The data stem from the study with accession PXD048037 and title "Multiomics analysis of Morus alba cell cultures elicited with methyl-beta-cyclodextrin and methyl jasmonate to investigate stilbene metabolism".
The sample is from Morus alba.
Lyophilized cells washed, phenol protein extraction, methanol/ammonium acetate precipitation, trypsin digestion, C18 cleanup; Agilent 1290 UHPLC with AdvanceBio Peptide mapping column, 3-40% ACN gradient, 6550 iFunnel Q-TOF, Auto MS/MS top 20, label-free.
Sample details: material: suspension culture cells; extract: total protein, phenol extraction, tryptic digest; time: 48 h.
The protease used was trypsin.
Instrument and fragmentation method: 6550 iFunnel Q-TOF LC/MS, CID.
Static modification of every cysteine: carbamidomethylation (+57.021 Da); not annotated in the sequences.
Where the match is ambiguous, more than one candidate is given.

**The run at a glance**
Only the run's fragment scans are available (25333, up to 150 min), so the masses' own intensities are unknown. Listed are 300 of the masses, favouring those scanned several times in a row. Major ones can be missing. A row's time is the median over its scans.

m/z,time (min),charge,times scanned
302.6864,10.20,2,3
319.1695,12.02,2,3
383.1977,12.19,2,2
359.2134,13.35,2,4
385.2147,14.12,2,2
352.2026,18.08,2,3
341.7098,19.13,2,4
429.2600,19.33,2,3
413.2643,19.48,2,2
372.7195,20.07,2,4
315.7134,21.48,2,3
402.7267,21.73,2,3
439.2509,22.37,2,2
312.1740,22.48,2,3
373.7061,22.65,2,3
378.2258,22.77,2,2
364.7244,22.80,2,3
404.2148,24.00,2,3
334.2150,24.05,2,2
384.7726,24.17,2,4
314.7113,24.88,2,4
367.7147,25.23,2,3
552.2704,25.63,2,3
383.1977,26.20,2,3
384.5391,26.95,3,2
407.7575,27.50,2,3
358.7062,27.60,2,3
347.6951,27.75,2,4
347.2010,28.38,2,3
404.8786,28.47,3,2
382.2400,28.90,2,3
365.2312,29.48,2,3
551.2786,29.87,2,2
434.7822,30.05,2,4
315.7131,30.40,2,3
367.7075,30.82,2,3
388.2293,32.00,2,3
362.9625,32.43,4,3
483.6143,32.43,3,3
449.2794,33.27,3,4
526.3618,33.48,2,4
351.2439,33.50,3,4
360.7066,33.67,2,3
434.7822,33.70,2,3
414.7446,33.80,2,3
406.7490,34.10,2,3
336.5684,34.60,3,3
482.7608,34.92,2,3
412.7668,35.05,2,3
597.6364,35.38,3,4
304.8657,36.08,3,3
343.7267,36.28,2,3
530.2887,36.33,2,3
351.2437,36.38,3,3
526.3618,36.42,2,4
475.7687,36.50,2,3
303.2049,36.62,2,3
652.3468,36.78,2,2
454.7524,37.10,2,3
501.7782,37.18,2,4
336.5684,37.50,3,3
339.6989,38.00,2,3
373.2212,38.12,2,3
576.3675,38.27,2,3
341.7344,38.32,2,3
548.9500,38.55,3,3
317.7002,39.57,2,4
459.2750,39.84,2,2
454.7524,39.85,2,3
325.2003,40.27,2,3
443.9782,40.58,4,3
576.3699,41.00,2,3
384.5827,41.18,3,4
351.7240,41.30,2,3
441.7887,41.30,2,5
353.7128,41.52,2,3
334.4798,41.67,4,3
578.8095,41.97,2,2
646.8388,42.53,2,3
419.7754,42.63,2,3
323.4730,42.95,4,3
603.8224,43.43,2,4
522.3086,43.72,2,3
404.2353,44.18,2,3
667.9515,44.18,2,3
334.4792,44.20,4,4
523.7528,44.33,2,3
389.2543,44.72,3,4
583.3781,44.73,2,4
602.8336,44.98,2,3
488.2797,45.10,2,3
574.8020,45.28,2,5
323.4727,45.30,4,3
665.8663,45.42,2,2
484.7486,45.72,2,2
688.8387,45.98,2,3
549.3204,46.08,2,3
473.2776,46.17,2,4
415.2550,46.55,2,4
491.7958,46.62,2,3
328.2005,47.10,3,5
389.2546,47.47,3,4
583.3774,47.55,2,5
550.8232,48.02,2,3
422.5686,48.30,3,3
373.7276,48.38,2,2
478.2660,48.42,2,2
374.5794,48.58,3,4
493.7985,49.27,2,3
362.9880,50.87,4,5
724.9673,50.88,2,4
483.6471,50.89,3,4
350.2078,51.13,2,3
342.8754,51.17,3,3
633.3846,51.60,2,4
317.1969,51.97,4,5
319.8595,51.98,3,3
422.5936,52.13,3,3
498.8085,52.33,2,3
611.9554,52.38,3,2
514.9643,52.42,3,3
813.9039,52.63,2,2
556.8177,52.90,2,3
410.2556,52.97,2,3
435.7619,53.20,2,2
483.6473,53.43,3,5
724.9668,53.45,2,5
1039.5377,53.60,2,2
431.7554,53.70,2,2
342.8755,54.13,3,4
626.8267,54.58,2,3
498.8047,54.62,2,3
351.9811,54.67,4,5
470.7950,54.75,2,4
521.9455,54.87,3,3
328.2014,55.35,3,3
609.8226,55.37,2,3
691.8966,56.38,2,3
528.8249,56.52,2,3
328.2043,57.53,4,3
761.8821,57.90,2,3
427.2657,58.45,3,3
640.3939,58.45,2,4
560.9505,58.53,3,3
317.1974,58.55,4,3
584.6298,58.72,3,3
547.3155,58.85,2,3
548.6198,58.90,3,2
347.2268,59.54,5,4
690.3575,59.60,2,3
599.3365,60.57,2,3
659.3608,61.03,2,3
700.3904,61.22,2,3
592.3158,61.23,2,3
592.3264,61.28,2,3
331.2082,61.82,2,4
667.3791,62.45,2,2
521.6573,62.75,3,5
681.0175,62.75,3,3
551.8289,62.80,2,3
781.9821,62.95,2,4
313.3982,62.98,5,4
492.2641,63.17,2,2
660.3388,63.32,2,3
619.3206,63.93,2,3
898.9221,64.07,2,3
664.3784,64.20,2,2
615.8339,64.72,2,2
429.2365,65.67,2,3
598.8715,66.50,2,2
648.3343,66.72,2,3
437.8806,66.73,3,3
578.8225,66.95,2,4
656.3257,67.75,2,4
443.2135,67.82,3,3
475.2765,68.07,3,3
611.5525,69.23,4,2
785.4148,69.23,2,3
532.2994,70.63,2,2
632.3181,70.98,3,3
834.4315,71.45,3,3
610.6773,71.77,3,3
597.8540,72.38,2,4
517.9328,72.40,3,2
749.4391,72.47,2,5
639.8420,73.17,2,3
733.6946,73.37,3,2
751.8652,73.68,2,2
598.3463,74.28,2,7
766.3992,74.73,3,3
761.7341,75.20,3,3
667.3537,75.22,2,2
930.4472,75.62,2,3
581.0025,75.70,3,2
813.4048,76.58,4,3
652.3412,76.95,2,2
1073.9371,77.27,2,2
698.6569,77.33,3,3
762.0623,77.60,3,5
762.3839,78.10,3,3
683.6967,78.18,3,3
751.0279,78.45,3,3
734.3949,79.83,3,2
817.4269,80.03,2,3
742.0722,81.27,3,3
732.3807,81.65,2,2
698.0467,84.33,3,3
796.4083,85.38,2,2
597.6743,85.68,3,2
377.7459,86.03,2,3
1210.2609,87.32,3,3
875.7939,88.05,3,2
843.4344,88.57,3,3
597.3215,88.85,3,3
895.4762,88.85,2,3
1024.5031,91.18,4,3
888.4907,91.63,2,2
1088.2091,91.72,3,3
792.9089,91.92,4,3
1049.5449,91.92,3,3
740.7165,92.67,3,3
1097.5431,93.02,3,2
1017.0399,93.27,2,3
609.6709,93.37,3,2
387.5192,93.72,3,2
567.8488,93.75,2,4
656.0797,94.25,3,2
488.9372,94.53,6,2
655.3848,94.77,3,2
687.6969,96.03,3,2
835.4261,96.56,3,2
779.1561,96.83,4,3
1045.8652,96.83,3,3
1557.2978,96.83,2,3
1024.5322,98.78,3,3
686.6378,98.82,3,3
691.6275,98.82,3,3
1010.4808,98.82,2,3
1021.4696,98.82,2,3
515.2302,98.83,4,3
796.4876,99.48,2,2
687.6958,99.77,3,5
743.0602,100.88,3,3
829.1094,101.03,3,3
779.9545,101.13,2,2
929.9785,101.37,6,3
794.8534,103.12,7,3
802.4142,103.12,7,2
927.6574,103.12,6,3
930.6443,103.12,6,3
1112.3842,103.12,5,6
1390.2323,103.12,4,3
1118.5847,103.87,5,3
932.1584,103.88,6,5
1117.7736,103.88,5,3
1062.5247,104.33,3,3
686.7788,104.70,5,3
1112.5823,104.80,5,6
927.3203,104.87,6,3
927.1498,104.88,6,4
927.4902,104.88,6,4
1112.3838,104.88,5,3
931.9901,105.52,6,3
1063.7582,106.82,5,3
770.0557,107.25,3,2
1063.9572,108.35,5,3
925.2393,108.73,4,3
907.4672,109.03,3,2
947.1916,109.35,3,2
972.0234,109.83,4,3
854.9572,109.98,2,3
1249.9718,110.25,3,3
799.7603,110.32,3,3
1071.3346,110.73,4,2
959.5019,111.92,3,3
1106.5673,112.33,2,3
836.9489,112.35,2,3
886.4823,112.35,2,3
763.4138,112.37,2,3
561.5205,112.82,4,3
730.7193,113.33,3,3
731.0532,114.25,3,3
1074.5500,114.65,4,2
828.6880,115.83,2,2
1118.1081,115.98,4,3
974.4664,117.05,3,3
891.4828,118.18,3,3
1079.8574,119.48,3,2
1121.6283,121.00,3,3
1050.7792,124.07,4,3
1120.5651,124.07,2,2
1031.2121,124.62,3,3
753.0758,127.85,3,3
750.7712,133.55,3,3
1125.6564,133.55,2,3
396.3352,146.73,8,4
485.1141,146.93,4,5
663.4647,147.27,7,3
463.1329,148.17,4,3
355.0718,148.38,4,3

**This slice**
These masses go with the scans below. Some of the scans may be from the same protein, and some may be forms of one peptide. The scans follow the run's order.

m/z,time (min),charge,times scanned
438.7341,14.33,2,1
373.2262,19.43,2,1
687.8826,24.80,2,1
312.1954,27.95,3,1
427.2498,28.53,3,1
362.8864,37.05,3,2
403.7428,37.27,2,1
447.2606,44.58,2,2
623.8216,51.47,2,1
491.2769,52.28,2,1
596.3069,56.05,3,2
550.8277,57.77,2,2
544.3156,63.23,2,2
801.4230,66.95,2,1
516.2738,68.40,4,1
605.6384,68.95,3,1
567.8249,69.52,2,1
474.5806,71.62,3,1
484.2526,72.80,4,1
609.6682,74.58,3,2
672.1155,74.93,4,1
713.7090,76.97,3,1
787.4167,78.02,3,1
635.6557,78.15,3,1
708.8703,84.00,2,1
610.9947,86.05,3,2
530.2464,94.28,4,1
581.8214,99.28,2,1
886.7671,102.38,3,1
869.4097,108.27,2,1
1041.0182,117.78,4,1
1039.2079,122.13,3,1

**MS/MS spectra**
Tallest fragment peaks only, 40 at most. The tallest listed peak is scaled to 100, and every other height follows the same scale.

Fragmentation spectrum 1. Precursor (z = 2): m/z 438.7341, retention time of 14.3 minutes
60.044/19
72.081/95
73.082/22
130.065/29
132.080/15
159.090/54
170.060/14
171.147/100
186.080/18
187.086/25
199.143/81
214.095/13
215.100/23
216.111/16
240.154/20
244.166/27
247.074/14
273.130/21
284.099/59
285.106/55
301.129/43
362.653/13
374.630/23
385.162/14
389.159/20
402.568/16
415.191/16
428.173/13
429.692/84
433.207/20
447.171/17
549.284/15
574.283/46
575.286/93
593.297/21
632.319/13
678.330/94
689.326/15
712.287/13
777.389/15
Top hit: no confident match

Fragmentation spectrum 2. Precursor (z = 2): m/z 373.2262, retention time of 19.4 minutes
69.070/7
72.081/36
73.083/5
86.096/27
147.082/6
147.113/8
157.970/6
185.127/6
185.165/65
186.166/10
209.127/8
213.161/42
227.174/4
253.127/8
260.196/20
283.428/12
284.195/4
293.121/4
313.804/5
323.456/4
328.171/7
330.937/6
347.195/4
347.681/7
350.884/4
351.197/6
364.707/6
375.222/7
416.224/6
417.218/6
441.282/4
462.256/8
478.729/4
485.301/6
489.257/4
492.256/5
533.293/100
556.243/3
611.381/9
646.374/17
Top hit: VIASDIK
ID confidence: 99%
Close rivals: none
Source protein: Actin-related protein 4 (L484_003016, W9R529, Morus notabilis)
Peak annotations: 533.293 -> y5, 185.165 -> a2, 213.161 -> b2, 72.081 -> V immonium, 86.096 -> L/I immonium, 260.196 -> y2, 646.374 -> y6, 186.166 -> a2 isotope, 462.256 -> y4, 147.113 -> y1, 375.222 -> y3, 185.127 -> int. IA, 364.707 -> precursor-NH3 2+, 73.083 -> V immonium isotope, 284.195 -> b3

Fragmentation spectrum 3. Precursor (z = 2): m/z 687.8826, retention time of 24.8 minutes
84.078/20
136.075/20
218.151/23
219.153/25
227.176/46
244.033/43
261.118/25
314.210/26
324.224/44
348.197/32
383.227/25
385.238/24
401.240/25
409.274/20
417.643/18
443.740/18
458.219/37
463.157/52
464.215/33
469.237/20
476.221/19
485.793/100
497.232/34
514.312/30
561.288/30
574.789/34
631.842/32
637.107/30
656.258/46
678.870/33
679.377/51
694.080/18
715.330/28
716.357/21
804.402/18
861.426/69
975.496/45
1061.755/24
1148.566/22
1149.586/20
Top hit: ILSSIEQKEEAK
ID confidence: 90%
Close rivals: none
Source protein: 14-3-3-like protein D (L484_004812, W9RKB8, Morus notabilis)
Peak annotations: 861.426 -> y7, 679.377 -> precursor-NH3 2+, 227.176 -> b2, 458.219 -> y4-H2O, 574.789 -> y10 2+, 678.870 -> precursor-H2O 2+, 314.210 -> b3, 383.227 -> b4-H2O, 401.240 -> b4, 218.151 -> y2, 1148.566 -> y10

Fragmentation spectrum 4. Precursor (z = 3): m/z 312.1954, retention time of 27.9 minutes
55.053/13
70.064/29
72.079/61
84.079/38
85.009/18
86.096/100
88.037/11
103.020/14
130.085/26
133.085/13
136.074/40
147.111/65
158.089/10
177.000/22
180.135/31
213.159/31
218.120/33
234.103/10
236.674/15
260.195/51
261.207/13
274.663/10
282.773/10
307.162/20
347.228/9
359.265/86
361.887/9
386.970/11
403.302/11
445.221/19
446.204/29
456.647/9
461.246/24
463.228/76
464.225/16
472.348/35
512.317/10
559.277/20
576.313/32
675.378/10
Top hit: KNGYIVIK
ID confidence: 95%
Close rivals: none
Source protein: Eukaryotic translation initiation factor 5A (L484_013212, W9S3D3, Morus notabilis)
Peak annotations: 86.096 -> L/I immonium, 359.265 -> y3, 463.228 -> b4, 147.111 -> y1, 72.079 -> V immonium, 260.195 -> y2, 136.074 -> Y immonium, 84.079 -> K-NH3 immonium, 472.348 -> y4, 576.313 -> b5, 213.159 -> int. IV, 180.135 -> y3 2+, 446.204 -> b4-NH3, 130.085 -> y1-NH3, 559.277 -> b5-NH3, 445.221 -> b4-H2O, 236.674 -> y4 2+, 675.378 -> b6

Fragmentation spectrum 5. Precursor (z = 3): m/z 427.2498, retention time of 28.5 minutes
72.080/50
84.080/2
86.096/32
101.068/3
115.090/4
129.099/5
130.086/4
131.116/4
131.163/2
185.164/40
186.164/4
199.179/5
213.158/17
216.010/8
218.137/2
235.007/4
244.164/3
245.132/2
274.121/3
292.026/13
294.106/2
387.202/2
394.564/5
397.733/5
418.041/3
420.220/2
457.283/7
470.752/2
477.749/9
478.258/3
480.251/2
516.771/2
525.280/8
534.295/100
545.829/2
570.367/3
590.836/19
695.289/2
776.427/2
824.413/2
Top hit: VILCSHLGRPK
ID confidence: 99%
Close rivals: none
Source protein: Phosphoglycerate kinase (L484_003013, W9QWX1, Morus notabilis)
Peak annotations: 534.295 -> y9 2+, 72.080 -> V immonium, 185.164 -> a2, 86.096 -> L/I immonium, 590.836 -> y10 2+, 213.158 -> b2, 477.749 -> y8 2+, 525.280 -> y9-H2O 2+, 457.283 -> y4, 397.733 -> y7 2+, 130.086 -> y1-NH3, 244.164 -> y2, 274.121 -> int. LC, 570.367 -> y5, 84.080 -> K-NH3 immonium, 387.202 -> int. ILC

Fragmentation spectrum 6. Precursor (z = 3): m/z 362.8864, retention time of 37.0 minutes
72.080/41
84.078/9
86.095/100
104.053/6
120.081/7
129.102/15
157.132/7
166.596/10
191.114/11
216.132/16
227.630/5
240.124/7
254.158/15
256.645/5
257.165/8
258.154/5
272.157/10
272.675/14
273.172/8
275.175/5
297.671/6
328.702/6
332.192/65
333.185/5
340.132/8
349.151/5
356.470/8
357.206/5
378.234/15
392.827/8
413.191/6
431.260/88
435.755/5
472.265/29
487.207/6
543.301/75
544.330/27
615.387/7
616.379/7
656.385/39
Top hit: RPFAAIVGGAK
ID confidence: 99%
Close rivals: none
Source protein: Phosphoglycerate kinase (L484_003013, W9QWX1, Morus notabilis)
Peak annotations: 86.095 -> L/I immonium, 431.260 -> y5, 543.301 -> b5, 332.192 -> y4, 72.080 -> V immonium, 656.385 -> b6, 472.265 -> b4, 216.132 -> y5 2+, 254.158 -> b2, 129.102 -> y1-H2O, 378.234 -> b7 2+, 272.675 -> y6 2+, 272.157 -> b5 2+, 120.081 -> F immonium, 615.387 -> y7, 328.702 -> b6 2+, 275.175 -> y3, 227.630 -> b4-H2O 2+, 357.206 -> precursor-NH3 3+

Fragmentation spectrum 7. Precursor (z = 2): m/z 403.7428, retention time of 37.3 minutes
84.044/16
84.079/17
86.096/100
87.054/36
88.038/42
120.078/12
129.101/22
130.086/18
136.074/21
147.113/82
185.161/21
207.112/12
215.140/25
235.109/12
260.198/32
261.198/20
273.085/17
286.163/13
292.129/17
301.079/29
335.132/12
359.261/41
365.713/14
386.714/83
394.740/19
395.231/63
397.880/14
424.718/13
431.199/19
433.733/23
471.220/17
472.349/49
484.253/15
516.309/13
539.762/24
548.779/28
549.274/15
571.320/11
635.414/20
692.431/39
Compared with scan 4, this peptide measures about 128.09 Da lighter. The peaks in common include scan 4's y1, y2, y3 and y4. Shifted by that mass: that scan's b4 to 335.132 (b3 here).
Top hit: NGYIVIK
ID confidence: 99%
Close rivals: none
Source protein: Eukaryotic translation initiation factor 5A (L484_013212, W9S3D3, Morus notabilis)
Peak annotations: 86.096 -> L/I immonium, 147.113 -> y1, 395.231 -> precursor-NH3 2+, 472.349 -> y4, 359.261 -> y3, 692.431 -> y6, 87.054 -> a1, 260.198 -> y2, 129.101 -> y1-H2O, 136.074 -> Y immonium, 635.414 -> y5, 394.740 -> precursor-H2O 2+, 431.199 -> b4-NH3, 130.086 -> y1-NH3, 335.132 -> b3

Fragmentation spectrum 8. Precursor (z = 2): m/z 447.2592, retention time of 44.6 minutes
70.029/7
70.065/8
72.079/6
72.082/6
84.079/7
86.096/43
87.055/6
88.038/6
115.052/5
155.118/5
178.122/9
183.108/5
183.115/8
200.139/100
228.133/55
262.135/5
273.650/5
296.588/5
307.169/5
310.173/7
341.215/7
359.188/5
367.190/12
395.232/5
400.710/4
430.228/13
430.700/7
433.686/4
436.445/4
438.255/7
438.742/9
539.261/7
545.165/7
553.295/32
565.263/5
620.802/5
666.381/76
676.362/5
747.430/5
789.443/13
Top hit: NLLSVGYK
ID confidence: 80%
Close rivals: none
Source protein: 14-3-3-like protein D (L484_004812, W9RKB8, Morus notabilis), if the peptide is right
Peak annotations: 200.139 -> a2, 666.381 -> y6, 228.133 -> b2, 86.096 -> L/I immonium, 553.295 -> y5, 367.190 -> y3, 438.742 -> precursor-NH3 2+, 310.173 -> y2, 341.215 -> b3, 438.255 -> precursor-H2O 2+, 84.079 -> K-NH3 immonium, 72.082 -> V immonium, 87.055 -> a1

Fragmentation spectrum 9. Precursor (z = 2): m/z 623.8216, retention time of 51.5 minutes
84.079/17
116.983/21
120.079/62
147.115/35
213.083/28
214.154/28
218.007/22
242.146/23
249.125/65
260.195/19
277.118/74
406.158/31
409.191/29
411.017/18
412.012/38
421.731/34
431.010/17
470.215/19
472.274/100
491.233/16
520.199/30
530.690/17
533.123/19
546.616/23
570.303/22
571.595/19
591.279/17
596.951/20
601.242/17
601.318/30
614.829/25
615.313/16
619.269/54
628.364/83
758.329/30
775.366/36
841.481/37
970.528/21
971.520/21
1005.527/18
Top hit: FEENVGVPDLK
ID confidence: 99%
Close rivals: none
Source protein: Quinone oxidoreductase-like protein (L484_020498, W9SPT9, Morus notabilis)
Peak annotations: 472.274 -> y4, 628.364 -> y6, 277.118 -> b2, 249.125 -> a2, 120.079 -> F immonium, 619.269 -> b5, 841.481 -> y8, 775.366 -> b7, 147.115 -> y1, 406.158 -> b3, 758.329 -> b7-NH3, 520.199 -> b4, 970.528 -> y9, 260.195 -> y2, 591.279 -> a5, 615.313 -> precursor-NH3 2+

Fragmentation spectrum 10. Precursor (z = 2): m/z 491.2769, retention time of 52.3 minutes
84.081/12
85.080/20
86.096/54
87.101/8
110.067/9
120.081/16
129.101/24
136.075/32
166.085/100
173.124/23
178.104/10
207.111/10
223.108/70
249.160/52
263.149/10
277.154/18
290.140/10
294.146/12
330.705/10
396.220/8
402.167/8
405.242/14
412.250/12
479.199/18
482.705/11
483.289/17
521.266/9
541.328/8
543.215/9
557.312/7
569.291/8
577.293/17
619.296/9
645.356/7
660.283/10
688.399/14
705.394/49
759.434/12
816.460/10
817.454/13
Top hit: YLKPSVAGF
ID confidence: 95%
Close rivals: none
Source protein: Phosphoglycerate kinase (L484_003013, W9QWX1, Morus notabilis)
Peak annotations: 166.085 -> y1, 223.108 -> y2, 86.096 -> L/I immonium, 249.160 -> a2, 705.394 -> y7, 136.075 -> Y immonium, 277.154 -> b2, 577.293 -> y6, 120.081 -> F immonium, 688.399 -> b6, 405.242 -> b3, 759.434 -> b7, 294.146 -> y3, 412.250 -> int. KPSV, 84.081 -> K-NH3 immonium, 816.460 -> b8, 87.101 -> L/I immonium isotope

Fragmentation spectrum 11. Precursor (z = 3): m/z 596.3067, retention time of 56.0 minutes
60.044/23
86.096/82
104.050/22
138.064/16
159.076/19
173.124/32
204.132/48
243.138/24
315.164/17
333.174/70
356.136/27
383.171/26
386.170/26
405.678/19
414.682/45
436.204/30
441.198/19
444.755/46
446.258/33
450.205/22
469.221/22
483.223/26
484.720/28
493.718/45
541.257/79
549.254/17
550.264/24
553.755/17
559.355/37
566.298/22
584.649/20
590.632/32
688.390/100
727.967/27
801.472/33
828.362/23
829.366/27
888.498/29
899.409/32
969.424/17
Top hit: MSHISTGGGASLELLEGK
ID confidence: 99%
Close rivals: none
Source protein: Phosphoglycerate kinase (L484_003013, W9QWX1, Morus notabilis)
Peak annotations: 688.390 -> y6, 86.096 -> L/I immonium, 541.257 -> b12-H2O 2+, 333.174 -> y3, 204.132 -> y2, 444.755 -> y8 2+, 493.718 -> b11 2+, 414.682 -> b9 2+, 559.355 -> y5, 801.472 -> y7, 446.258 -> y4, 590.632 -> precursor-NH3 3+, 899.409 -> b10, 888.498 -> y8, 484.720 -> b11-H2O 2+, 356.136 -> b3, 386.170 -> b8 2+, 550.264 -> b12 2+, 60.044 -> S immonium, 828.362 -> b9, 104.050 -> M immonium, 469.221 -> b4, 450.205 -> b10 2+, 405.678 -> b9-H2O 2+, 159.076 -> int. TG, 441.198 -> b10-H2O 2+, 315.164 -> y3-H2O

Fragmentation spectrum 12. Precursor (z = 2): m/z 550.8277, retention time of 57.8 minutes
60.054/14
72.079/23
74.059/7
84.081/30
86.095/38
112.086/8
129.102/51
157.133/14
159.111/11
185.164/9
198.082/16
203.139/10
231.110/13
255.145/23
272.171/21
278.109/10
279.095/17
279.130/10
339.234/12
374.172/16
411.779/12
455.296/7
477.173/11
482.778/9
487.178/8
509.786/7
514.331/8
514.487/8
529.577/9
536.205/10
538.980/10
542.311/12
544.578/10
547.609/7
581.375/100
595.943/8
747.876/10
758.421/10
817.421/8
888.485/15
Top hit: [Formyl]-YSLKPLVPR
ID confidence: 80%
Close rivals: none
Source protein: Phosphoglycerate kinase (L484_003013, W9QWX1, Morus notabilis), if the peptide is right
Peak annotations: 581.375 -> y5, 86.095 -> L/I immonium, 84.081 -> K-NH3 immonium, 255.145 -> y2-NH3, 72.079 -> V immonium, 272.171 -> y2, 279.095 -> b2, 374.172 -> b3-H2O, 411.779 -> y7 2+, 542.311 -> precursor-NH3 2+, 112.086 -> R-NH3 immonium, 455.296 -> y8 2+

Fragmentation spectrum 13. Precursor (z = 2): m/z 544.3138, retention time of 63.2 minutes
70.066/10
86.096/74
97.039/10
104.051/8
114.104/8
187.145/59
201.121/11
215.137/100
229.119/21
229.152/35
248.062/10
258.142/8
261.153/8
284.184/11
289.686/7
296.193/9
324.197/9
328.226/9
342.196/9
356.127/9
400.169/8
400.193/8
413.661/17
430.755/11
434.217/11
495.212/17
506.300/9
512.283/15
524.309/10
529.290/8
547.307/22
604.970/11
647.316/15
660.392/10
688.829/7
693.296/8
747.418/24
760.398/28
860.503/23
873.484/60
Top hit: TLLLQGWEK
ID confidence: 90%
Close rivals: none
Source protein: Alkaline/neutral invertase (L484_006844, W9R899, Morus notabilis)
Peak annotations: 215.137 -> b2, 86.096 -> L/I immonium, 873.484 -> y7, 187.145 -> a2, 760.398 -> y6, 647.316 -> y5, 328.226 -> b3, 258.142 -> y2-H2O

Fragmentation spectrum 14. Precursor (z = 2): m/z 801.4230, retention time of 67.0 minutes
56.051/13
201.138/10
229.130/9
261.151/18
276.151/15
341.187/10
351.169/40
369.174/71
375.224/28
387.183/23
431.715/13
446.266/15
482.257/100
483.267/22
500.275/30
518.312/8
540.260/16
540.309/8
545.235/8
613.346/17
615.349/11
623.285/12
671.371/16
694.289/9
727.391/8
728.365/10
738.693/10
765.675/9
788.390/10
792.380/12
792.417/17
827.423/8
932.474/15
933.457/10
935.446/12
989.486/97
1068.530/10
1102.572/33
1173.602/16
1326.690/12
Top hit: [Formyl]-GVTTIIGGGDSVAAVEK
ID confidence: 85%
Close rivals: none
Source protein: Phosphoglycerate kinase (L484_003013, W9QWX1, Morus notabilis)
Peak annotations: 482.257 -> b5-H2O, 989.486 -> y11, 369.174 -> b4-H2O, 1102.572 -> y12, 500.275 -> b5, 375.224 -> y3, 387.183 -> b4, 613.346 -> b6, 792.417 -> precursor-H2O 2+, 932.474 -> y10, 446.266 -> y4, 276.151 -> y2, 1326.690 -> b15, 727.391 -> b8

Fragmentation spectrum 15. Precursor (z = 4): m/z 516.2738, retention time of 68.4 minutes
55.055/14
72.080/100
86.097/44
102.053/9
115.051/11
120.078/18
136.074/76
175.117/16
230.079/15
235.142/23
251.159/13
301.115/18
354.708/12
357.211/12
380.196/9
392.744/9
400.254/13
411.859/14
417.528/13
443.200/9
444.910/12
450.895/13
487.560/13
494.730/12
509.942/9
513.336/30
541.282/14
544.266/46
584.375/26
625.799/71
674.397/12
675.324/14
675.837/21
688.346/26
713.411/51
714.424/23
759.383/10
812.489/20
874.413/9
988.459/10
Top hit: KLASLAEVYVNDAFGTAHR
ID confidence: 99%
Close rivals: none
Source protein: Phosphoglycerate kinase (L484_003013, W9QWX1, Morus notabilis)
Peak annotations: 72.080 -> V immonium, 136.074 -> Y immonium, 625.799 -> y11 2+, 713.411 -> b7, 544.266 -> y10 2+, 86.097 -> L/I immonium, 513.336 -> b5, 584.375 -> b6, 688.346 -> y6, 812.489 -> b8, 301.115 -> int. NDA, 120.078 -> F immonium, 175.117 -> y1, 541.282 -> y5, 675.324 -> y12 2+, 400.254 -> b4, 417.528 -> y11 3+, 357.211 -> b7 2+, 494.730 -> y9 2+, 988.459 -> y9, 759.383 -> y7, 102.053 -> E immonium, 380.196 -> y7 2+, 874.413 -> y8

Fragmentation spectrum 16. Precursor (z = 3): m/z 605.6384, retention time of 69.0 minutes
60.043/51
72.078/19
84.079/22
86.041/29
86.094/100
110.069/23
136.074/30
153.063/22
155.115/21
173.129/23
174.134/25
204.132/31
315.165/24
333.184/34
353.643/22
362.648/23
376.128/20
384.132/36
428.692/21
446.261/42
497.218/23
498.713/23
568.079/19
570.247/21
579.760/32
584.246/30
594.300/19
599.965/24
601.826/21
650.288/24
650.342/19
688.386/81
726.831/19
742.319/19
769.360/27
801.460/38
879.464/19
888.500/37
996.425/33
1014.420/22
Against scan 11, the neutral mass is about 28.00 Da heavier. Recurring here: scan 11's y2, y4, y6, y7 and y8. Shifted by that mass: scan 11's b3 to 384.132, b4 to 497.218.
Top hit: [Formyl]-MSHISTGGGASLELLEGK
ID confidence: 60%
Close rivals: MS[Formyl]HISTGGGASLELLEGK (25%)
Too few site-determining ions to place the modification firmly.
Source protein: Phosphoglycerate kinase (L484_003013, W9QWX1, Morus notabilis)
Peak annotations (best match): 86.094 -> L/I immonium, 688.386 -> y6, 60.043 -> S immonium, 446.261 -> y4, 801.460 -> y7, 888.500 -> y8, 384.132 -> b3, 996.425 -> b11-H2O, 204.132 -> y2, 584.246 -> b5, 599.965 -> precursor-NH3 3+, 315.165 -> y3-H2O, 110.069 -> H immonium, 497.218 -> b4, 498.713 -> b11-H2O 2+, 84.079 -> K-NH3 immonium, 1014.420 -> b11, 428.692 -> b9 2+, 742.319 -> b7

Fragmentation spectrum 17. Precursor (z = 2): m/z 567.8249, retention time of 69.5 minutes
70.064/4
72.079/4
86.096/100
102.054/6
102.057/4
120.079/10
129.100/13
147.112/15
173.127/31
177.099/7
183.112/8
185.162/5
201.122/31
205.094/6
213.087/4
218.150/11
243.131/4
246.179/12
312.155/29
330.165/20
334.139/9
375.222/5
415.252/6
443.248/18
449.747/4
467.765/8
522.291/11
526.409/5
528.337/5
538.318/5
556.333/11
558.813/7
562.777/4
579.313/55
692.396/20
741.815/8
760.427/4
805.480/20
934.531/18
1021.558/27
Top hit: LSELLGFEVK
ID confidence: 99%
Close rivals: none
Source protein: Phosphoglycerate kinase (L484_003013, W9QWX1, Morus notabilis)
Peak annotations: 86.096 -> L/I immonium, 579.313 -> y5, 173.127 -> a2, 201.122 -> b2, 312.155 -> b3-H2O, 1021.558 -> y9, 692.396 -> y6, 805.480 -> y7, 330.165 -> b3, 934.531 -> y8, 443.248 -> b4, 147.112 -> y1, 129.100 -> y1-H2O, 246.179 -> y2, 522.291 -> y4, 556.333 -> b5, 120.079 -> F immonium, 334.139 -> int. GFE, 467.765 -> y8 2+, 183.112 -> b2-H2O, 558.813 -> precursor-H2O 2+, 415.252 -> a4, 102.054 -> E immonium, 528.337 -> a5, 538.318 -> b5-H2O, 375.222 -> y3, 72.079 -> V immonium, 760.427 -> b7

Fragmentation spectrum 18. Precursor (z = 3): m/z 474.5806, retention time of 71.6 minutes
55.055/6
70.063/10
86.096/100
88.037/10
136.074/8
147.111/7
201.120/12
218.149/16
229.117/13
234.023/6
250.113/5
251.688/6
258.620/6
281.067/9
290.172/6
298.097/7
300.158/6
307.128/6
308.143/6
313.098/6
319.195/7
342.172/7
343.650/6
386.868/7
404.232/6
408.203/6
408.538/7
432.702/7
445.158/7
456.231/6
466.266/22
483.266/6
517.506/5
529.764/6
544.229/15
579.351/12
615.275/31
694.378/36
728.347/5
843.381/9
Top hit: CHFVAIDIFTAK
ID confidence: 99%
Close rivals: none
Source protein: Eukaryotic translation initiation factor 5A (L484_013212, W9S3D3, Morus notabilis)
Peak annotations: 86.096 -> L/I immonium, 694.378 -> y6, 615.275 -> b5, 466.266 -> y4, 218.149 -> y2, 544.229 -> b4, 229.117 -> int. ID, 579.351 -> y5, 201.120 -> y2-NH3, 843.381 -> b7, 147.111 -> y1, 445.158 -> b3, 298.097 -> b2, 319.195 -> y3, 404.232 -> y7 2+, 308.143 -> b5 2+, 728.347 -> b6

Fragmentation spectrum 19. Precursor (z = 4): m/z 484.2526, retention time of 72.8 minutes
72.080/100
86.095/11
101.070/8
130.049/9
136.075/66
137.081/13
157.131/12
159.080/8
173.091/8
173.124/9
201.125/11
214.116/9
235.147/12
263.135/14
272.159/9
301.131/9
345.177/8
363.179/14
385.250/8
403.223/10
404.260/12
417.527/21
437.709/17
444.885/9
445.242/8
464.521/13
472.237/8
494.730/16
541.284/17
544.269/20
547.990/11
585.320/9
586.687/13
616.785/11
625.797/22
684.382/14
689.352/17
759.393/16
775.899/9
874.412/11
Compared with scan 15, the neutral mass is about 128.08 Da lighter. Shared peaks include that scan's y5, y7, y8, y9 2+, y10 2+, y11 2+ and y11 3+. Moved by the same mass: that scan's b7 to 585.320 (b6 here).
Top hit: LASLAEVYVNDAFGTAHR
ID confidence: 85%
Close rivals: LASLADLYVNDAFGTAHR (10%)
The fragments do not clearly separate these candidates.
Source protein: Phosphoglycerate kinase (L484_003013, W9QWX1, Morus notabilis)
Peak annotations (best match): 72.080 -> V immonium, 136.075 -> Y immonium, 625.797 -> y11 2+, 417.527 -> y11 3+, 544.269 -> y10 2+, 437.709 -> y8 2+, 541.284 -> y5, 494.730 -> y9 2+, 759.393 -> y7, 684.382 -> b7, 363.179 -> y10 3+, 263.135 -> int. VY, 157.131 -> a2, 616.785 -> y11-H2O 2+, 874.412 -> y8, 86.095 -> L/I immonium, 272.159 -> b3, 214.116 -> int. VN, 585.320 -> b6, 173.091 -> int. TA

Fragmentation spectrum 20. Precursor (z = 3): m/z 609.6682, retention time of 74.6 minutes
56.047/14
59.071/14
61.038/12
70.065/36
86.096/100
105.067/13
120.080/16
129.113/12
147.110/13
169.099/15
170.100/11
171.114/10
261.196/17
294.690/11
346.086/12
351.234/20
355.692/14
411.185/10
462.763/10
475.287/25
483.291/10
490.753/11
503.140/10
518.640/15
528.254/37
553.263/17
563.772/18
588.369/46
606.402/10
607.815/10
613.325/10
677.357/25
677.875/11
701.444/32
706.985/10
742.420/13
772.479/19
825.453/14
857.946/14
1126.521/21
Top hit: DDLRLPTDEALLSQIK
ID confidence: 90%
Close rivals: none
Source protein: Eukaryotic translation initiation factor 5A (L484_013212, W9S3D3, Morus notabilis)
Peak annotations: 86.096 -> L/I immonium, 588.369 -> y5, 528.254 -> b9 2+, 70.065 -> P immonium, 701.444 -> y6, 475.287 -> y4, 1126.521 -> b10, 351.234 -> y6 2+, 772.479 -> y7, 563.772 -> b10 2+, 355.692 -> b6 2+, 742.420 -> y13 2+, 147.110 -> y1, 129.113 -> R immonium, 294.690 -> y5 2+, 613.325 -> b5

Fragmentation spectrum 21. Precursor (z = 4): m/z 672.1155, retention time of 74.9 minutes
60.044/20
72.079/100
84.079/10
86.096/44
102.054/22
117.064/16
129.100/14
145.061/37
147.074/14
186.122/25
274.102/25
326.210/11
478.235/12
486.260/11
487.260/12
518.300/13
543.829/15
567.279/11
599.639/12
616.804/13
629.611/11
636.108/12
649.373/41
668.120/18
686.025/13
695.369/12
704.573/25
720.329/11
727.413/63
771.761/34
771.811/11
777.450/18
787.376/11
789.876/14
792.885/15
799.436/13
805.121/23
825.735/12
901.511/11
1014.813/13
Top hit: SGEVLKFEENVGVPDLKEDQVLIK
ID confidence: 90%
Close rivals: none
Source protein: Quinone oxidoreductase-like protein (L484_020498, W9SPT9, Morus notabilis)
Peak annotations: 72.079 -> V immonium, 727.413 -> y13 2+, 86.096 -> L/I immonium, 649.373 -> y11 2+, 145.061 -> b2, 771.761 -> y20 3+, 274.102 -> b3, 102.054 -> E immonium, 60.044 -> a1, 117.064 -> a2, 129.100 -> y1-H2O, 616.804 -> b11 2+, 518.300 -> y14 3+, 486.260 -> b5, 567.279 -> b10 2+

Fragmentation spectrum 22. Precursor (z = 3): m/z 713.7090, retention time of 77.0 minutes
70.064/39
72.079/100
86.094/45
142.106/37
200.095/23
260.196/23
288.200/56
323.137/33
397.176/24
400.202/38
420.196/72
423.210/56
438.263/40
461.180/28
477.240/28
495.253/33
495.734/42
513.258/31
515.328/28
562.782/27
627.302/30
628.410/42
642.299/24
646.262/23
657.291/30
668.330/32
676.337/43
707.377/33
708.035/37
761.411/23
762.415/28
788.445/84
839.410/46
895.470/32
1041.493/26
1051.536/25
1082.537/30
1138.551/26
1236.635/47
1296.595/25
Top hit: VYHPNIDLEGNVCLNILR
ID confidence: 90%
Close rivals: none
Source protein: NEDD8-conjugating enzyme Ubc12 (L484_026947, W9RPH4, Morus notabilis)
Peak annotations: 72.079 -> V immonium, 788.445 -> y6, 288.200 -> y2, 839.410 -> b7, 86.094 -> L/I immonium, 676.337 -> b12 2+, 628.410 -> y5, 70.064 -> P immonium, 400.202 -> b3, 708.035 -> precursor-NH3 3+, 515.328 -> y4, 1138.551 -> b10

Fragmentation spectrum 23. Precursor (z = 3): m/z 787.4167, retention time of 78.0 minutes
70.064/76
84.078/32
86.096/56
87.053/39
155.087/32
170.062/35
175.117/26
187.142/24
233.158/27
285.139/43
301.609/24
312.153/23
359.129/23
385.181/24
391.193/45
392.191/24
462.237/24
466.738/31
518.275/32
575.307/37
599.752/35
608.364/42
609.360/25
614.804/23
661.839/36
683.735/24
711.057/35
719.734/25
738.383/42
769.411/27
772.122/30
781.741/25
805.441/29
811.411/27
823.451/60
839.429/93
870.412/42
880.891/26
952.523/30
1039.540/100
Top hit: HFLPITNPGGSSISLTYIASER
ID confidence: 99%
Close rivals: none
Source protein: Enoyl-[acyl-carrier-protein] reductase [NADH], chloroplastic (L484_018412, W9QYC5, Morus notabilis)
Peak annotations: 1039.540 -> y9, 839.429 -> y7, 70.064 -> P immonium, 823.451 -> b7, 86.096 -> L/I immonium, 391.193 -> y3, 285.139 -> b2, 738.383 -> y6, 608.364 -> b5, 575.307 -> y5, 952.523 -> y8, 805.441 -> b7-H2O, 769.411 -> y15 2+, 175.117 -> y1, 781.741 -> precursor-NH3 3+, 462.237 -> y4

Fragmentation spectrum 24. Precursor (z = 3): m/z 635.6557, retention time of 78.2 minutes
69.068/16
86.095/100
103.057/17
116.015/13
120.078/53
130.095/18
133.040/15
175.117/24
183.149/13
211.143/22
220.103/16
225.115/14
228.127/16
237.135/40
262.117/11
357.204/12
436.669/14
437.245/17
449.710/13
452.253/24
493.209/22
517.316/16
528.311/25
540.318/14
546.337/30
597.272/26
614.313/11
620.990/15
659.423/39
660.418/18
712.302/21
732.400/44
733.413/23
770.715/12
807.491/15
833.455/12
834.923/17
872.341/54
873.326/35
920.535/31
Top hit: VHPLVIFNICDCYVR
ID confidence: 99%
Close rivals: none
Source protein: Eukaryotic translation initiation factor 3 subunit F (L484_026379, W9RL72, Morus notabilis)
Peak annotations: 86.095 -> L/I immonium, 872.341 -> y6, 120.078 -> F immonium, 237.135 -> b2, 659.423 -> b6, 920.535 -> b8, 546.337 -> b5, 597.272 -> y4, 452.253 -> b8-NH3 2+, 175.117 -> y1, 493.209 -> y7 2+, 211.143 -> int. PL, 712.302 -> y5, 437.245 -> y3, 834.923 -> y13 2+, 517.316 -> b9 2+, 436.669 -> y6 2+, 183.149 -> int. PL-CO, 262.117 -> int. FN

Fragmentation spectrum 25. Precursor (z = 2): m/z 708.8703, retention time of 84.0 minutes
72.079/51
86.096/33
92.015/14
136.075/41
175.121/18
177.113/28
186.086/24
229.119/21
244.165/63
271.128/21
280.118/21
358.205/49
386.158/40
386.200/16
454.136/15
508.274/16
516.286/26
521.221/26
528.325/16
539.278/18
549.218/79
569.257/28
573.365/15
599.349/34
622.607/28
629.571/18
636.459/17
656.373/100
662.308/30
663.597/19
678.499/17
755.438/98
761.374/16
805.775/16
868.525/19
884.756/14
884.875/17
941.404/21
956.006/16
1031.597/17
Top hit: [Formyl]-ELDYLVGAVANPK
ID confidence: 90%
Close rivals: none
Source protein: Phosphoglycerate kinase (L484_003013, W9QWX1, Morus notabilis)
Peak annotations: 656.373 -> y7, 755.438 -> y8, 549.218 -> b4, 244.165 -> y2, 72.079 -> V immonium, 358.205 -> y3, 136.075 -> Y immonium, 386.158 -> b3, 599.349 -> y6, 86.096 -> L/I immonium, 662.308 -> b5, 521.221 -> a4, 186.086 -> int. AN, 271.128 -> b2, 229.119 -> int. LD, 868.525 -> y9, 1031.597 -> y10, 528.325 -> y5, 761.374 -> b6

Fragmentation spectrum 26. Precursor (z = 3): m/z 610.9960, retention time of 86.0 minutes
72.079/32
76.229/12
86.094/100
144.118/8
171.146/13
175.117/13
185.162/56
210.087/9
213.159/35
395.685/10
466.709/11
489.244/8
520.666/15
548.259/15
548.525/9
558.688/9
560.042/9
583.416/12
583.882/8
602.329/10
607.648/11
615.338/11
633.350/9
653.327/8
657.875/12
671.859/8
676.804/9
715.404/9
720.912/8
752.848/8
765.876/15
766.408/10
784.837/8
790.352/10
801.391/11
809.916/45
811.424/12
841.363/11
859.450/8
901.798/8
Top hit: LVAELPEGGVLLLENAR with a calcium ion in place of two protons (+37.947 Da); the site is not settled
ID confidence: 90%
Close rivals: none
Source protein: Phosphoglycerate kinase (L484_003013, W9QWX1, Morus notabilis)
Peak annotations: 86.094 -> L/I immonium, 185.162 -> a2, 809.916 -> y15 2+, 213.159 -> b2, 72.079 -> V immonium, 765.876 -> y14-NH3 2+, 175.117 -> y1, 801.391 -> y15-NH3 2+, 602.329 -> y5, 790.352 -> b7, 715.404 -> y6, 489.244 -> y4, 653.327 -> y12 2+, 859.450 -> y16 2+

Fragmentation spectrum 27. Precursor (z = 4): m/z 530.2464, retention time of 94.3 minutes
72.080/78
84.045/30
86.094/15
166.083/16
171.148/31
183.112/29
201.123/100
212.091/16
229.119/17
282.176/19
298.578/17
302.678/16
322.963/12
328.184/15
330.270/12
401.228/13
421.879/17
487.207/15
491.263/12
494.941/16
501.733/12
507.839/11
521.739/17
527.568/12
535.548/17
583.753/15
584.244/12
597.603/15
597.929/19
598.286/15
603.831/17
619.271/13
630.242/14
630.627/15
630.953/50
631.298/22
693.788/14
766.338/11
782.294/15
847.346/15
Top hit: DLVVSVMSAMGEEQICALK, carrying a calcium ion in place of two protons (+37.947 Da) at an undetermined site
ID confidence: 30%
Close rivals: none
Source protein: Eukaryotic translation initiation factor 5A (L484_013212, W9S3D3, Morus notabilis), if the peptide is right
Peak annotations: 201.123 -> a2, 72.080 -> V immonium, 84.045 -> E-H2O immonium, 229.119 -> b2, 302.678 -> y5 2+, 328.184 -> b3, 86.094 -> L/I immonium, 491.263 -> y4

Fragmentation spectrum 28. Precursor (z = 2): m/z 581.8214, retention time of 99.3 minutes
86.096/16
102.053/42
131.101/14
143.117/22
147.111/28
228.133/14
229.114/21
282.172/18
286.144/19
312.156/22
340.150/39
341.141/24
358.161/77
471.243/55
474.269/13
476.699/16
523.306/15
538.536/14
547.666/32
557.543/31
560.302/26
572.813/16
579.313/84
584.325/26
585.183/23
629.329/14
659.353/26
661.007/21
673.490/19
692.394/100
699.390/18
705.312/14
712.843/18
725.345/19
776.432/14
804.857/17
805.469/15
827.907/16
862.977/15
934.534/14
Relative to scan 17, this peptide measures about 27.99 Da heavier. Recurring here: scan 17's y1, y5, y6, y7 and y8. Shifted by that mass: that scan's b2 to 229.114, b3 to 358.161, b4 to 471.243, b5 to 584.325.
Top hit: [Formyl]-LSELLGFEVK
ID confidence: 85%
Close rivals: LS[Formyl]ELLGFEVK (5%)
Too few site-determining ions to place the modification firmly.
Source protein: Phosphoglycerate kinase (L484_003013, W9QWX1, Morus notabilis)
Peak annotations (best match): 692.394 -> y6, 579.313 -> y5, 358.161 -> b3, 471.243 -> b4, 340.150 -> b3-H2O, 147.111 -> y1, 584.325 -> b5, 229.114 -> b2, 572.813 -> precursor-H2O 2+, 86.096 -> L/I immonium, 805.469 -> y7, 934.534 -> y8

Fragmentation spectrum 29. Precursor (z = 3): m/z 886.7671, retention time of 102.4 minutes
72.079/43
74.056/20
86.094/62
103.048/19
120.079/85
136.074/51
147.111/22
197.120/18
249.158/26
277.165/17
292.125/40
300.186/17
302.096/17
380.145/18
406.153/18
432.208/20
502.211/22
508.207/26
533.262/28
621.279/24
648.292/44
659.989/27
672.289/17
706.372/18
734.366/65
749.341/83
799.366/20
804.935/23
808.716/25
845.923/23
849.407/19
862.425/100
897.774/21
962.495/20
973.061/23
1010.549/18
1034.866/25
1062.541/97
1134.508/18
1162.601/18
Top hit: TDYQLIDISEDGFVSLLTDNGNTK
ID confidence: 99%
Close rivals: none
Source protein: Eukaryotic translation initiation factor 5A (L484_013212, W9S3D3, Morus notabilis)
Peak annotations: 862.425 -> y8, 1062.541 -> y10, 120.079 -> F immonium, 749.341 -> y7, 734.366 -> b6, 86.094 -> L/I immonium, 136.074 -> Y immonium, 648.292 -> y6, 72.079 -> V immonium, 533.262 -> y5, 508.207 -> b4, 621.279 -> b5, 147.111 -> y1, 962.495 -> b8, 849.407 -> b7, 380.145 -> b3, 706.372 -> a6, 302.096 -> int. EDG

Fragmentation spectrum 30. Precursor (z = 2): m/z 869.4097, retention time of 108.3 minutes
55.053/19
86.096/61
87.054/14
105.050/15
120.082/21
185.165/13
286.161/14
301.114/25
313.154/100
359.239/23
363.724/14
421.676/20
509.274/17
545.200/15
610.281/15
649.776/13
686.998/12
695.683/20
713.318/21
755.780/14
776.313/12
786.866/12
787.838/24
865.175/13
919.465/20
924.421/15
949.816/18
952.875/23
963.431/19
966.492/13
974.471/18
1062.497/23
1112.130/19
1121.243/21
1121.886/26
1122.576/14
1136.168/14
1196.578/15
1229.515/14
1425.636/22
Top hit: no confident match

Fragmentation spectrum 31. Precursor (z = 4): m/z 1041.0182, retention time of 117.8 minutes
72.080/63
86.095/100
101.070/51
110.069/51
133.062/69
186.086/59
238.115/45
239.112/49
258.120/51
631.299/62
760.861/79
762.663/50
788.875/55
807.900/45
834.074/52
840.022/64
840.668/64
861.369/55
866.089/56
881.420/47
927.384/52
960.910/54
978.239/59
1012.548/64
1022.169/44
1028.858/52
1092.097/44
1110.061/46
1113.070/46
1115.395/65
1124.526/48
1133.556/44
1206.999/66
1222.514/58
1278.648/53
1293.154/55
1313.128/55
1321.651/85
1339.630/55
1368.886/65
Top hit: AFHNESGTTPSRMVLGPLPGNISYMRNALSSLMEPETR
ID confidence: 55%
Close rivals: QKVESELSSICSDIMNVIDEHLIPSATAGESTVFYYK (5%)
The fragments do not clearly separate these candidates.
Peak annotations (best match): 86.095 -> L/I immonium, 72.080 -> V immonium, 631.299 -> y5, 927.384 -> b9-H2O, 110.069 -> H immonium, 1124.526 -> y20-H2O 2+, 1133.556 -> y20 2+

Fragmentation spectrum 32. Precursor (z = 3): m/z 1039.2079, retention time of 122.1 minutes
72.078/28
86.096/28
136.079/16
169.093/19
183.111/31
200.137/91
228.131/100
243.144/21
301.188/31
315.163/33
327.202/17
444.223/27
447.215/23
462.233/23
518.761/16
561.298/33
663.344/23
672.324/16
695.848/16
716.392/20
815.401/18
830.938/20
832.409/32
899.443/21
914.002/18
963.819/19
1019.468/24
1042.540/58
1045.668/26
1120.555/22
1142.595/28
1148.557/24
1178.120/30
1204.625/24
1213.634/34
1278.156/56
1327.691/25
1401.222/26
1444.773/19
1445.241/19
Top hit: NLSFVEAASLPLALETAYGGLELAQFSPGK + a sodium ion in place of a proton (+21.982 Da) (site open)
ID confidence: 40%
Close rivals: none
Source protein: Quinone oxidoreductase-like protein (L484_020498, W9SPT9, Morus notabilis), if the peptide is right
Peak annotations: 228.131 -> b2, 200.137 -> a2, 1042.540 -> y20 2+, 1278.156 -> y25 2+, 1213.634 -> y24 2+, 315.163 -> b3, 561.298 -> b5, 832.409 -> b8, 301.188 -> y3, 1178.120 -> y23 2+, 86.096 -> L/I immonium, 1142.595 -> y22 2+, 444.223 -> b4-H2O, 1401.222 -> y27 2+, 1327.691 -> y26 2+, 1204.625 -> y24-H2O 2+, 462.233 -> b4, 663.344 -> y6, 815.401 -> b8-NH3, 672.324 -> b6-H2O, 136.079 -> Y immonium

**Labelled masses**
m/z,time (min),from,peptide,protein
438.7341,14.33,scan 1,unknown,-
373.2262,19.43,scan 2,VIASDIK,Actin-related protein 4 (W9R529)
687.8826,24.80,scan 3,ILSSIEQKEEAK,14-3-3-like protein D (W9RKB8)
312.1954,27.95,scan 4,KNGYIVIK,Eukaryotic translation initiation factor 5A (W9S3D3)
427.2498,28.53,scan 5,VILCSHLGRPK,Phosphoglycerate kinase (W9QWX1)
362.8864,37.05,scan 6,RPFAAIVGGAK,Phosphoglycerate kinase (W9QWX1)
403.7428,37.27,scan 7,NGYIVIK,Eukaryotic translation initiation factor 5A (W9S3D3)
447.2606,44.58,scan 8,NLLSVGYK (uncertain),"14-3-3-like protein D (W9RKB8), if the peptide is right"
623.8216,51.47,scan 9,FEENVGVPDLK,Quinone oxidoreductase-like protein (W9SPT9)
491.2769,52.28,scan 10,YLKPSVAGF,Phosphoglycerate kinase (W9QWX1)
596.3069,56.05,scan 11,MSHISTGGGASLELLEGK,Phosphoglycerate kinase (W9QWX1)
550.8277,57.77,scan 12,[Formyl]-YSLKPLVPR (uncertain),"Phosphoglycerate kinase (W9QWX1), if the peptide is right"
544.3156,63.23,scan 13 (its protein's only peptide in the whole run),TLLLQGWEK,Alkaline/neutral invertase (W9R899) (rests on one peptide)
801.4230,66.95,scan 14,[Formyl]-GVTTIIGGGDSVAAVEK,Phosphoglycerate kinase (W9QWX1)
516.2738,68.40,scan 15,KLASLAEVYVNDAFGTAHR,Phosphoglycerate kinase (W9QWX1)
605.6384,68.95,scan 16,[Formyl]-MSHISTGGGASLELLEGK (site uncertain),Phosphoglycerate kinase (W9QWX1)
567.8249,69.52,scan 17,LSELLGFEVK,Phosphoglycerate kinase (W9QWX1)
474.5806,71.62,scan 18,CHFVAIDIFTAK,Eukaryotic translation initiation factor 5A (W9S3D3)
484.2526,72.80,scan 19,LASLAEVYVNDAFGTAHR,Phosphoglycerate kinase (W9QWX1)
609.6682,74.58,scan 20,DDLRLPTDEALLSQIK,Eukaryotic translation initiation factor 5A (W9S3D3)
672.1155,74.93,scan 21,SGEVLKFEENVGVPDLKEDQVLIK,Quinone oxidoreductase-like protein (W9SPT9)
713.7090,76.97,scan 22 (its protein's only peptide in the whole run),VYHPNIDLEGNVCLNILR,NEDD8-conjugating enzyme Ubc12 (W9RPH4) (rests on one peptide)
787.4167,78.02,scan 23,HFLPITNPGGSSISLTYIASER,"Enoyl-[acyl-carrier-protein] reductase [NADH], chloroplastic (W9QYC5)"
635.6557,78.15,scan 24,VHPLVIFNICDCYVR,Eukaryotic translation initiation factor 3 subunit F (W9RL72)
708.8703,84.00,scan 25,[Formyl]-ELDYLVGAVANPK,Phosphoglycerate kinase (W9QWX1)
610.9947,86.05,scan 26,LVAELPEGGVLLLENAR + a calcium ion in place of two protons (+37.947 Da) (site open),Phosphoglycerate kinase (W9QWX1)
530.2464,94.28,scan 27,DLVVSVMSAMGEEQICALK with a calcium ion in place of two protons (+37.947 Da) (unlocalised) (only a guess),"Eukaryotic translation initiation factor 5A (W9S3D3), if the peptide is right"
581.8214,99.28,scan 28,[Formyl]-LSELLGFEVK (site uncertain),Phosphoglycerate kinase (W9QWX1)
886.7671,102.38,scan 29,TDYQLIDISEDGFVSLLTDNGNTK,Eukaryotic translation initiation factor 5A (W9S3D3)
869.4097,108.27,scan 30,unknown,-
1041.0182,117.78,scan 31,AFHNESGTTPSRMVLGPLPGNISYMRNALSSLMEPETR (uncertain),-
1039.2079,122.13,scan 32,"NLSFVEAASLPLALETAYGGLELAQFSPGK plus a sodium ion in place of a proton (+21.982 Da), site not determined (only a guess)","Quinone oxidoreductase-like protein (W9SPT9), if the peptide is right"

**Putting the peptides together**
- Scans 4, 7, 18, 20 and 29: 5 peptides of Eukaryotic translation initiation factor 5A (L484_013212, W9S3D3, Morus notabilis). These scans cover residues 29-36, 58-69 and 89-128 of its 160 residues. Scan 27 may belong here too.
- Scans 5, 6, 10, 11, 14, 15, 16, 17, 19, 25, 26 and 28: 10 peptides of Phosphoglycerate kinase (L484_003013, W9QWX1, Morus notabilis). These scans cover residues 59-69, 84-93, 106-122, 137-155, 166-174, 179-202, 350-366 and 373-390 of its 401 residues. Scan 12 may belong here too.
- Scans 9 and 21: 2 peptides of Quinone oxidoreductase-like protein (L484_020498, W9SPT9, Morus notabilis). These scans cover residues 19-42 of its 318 residues. Scan 32 may belong here too.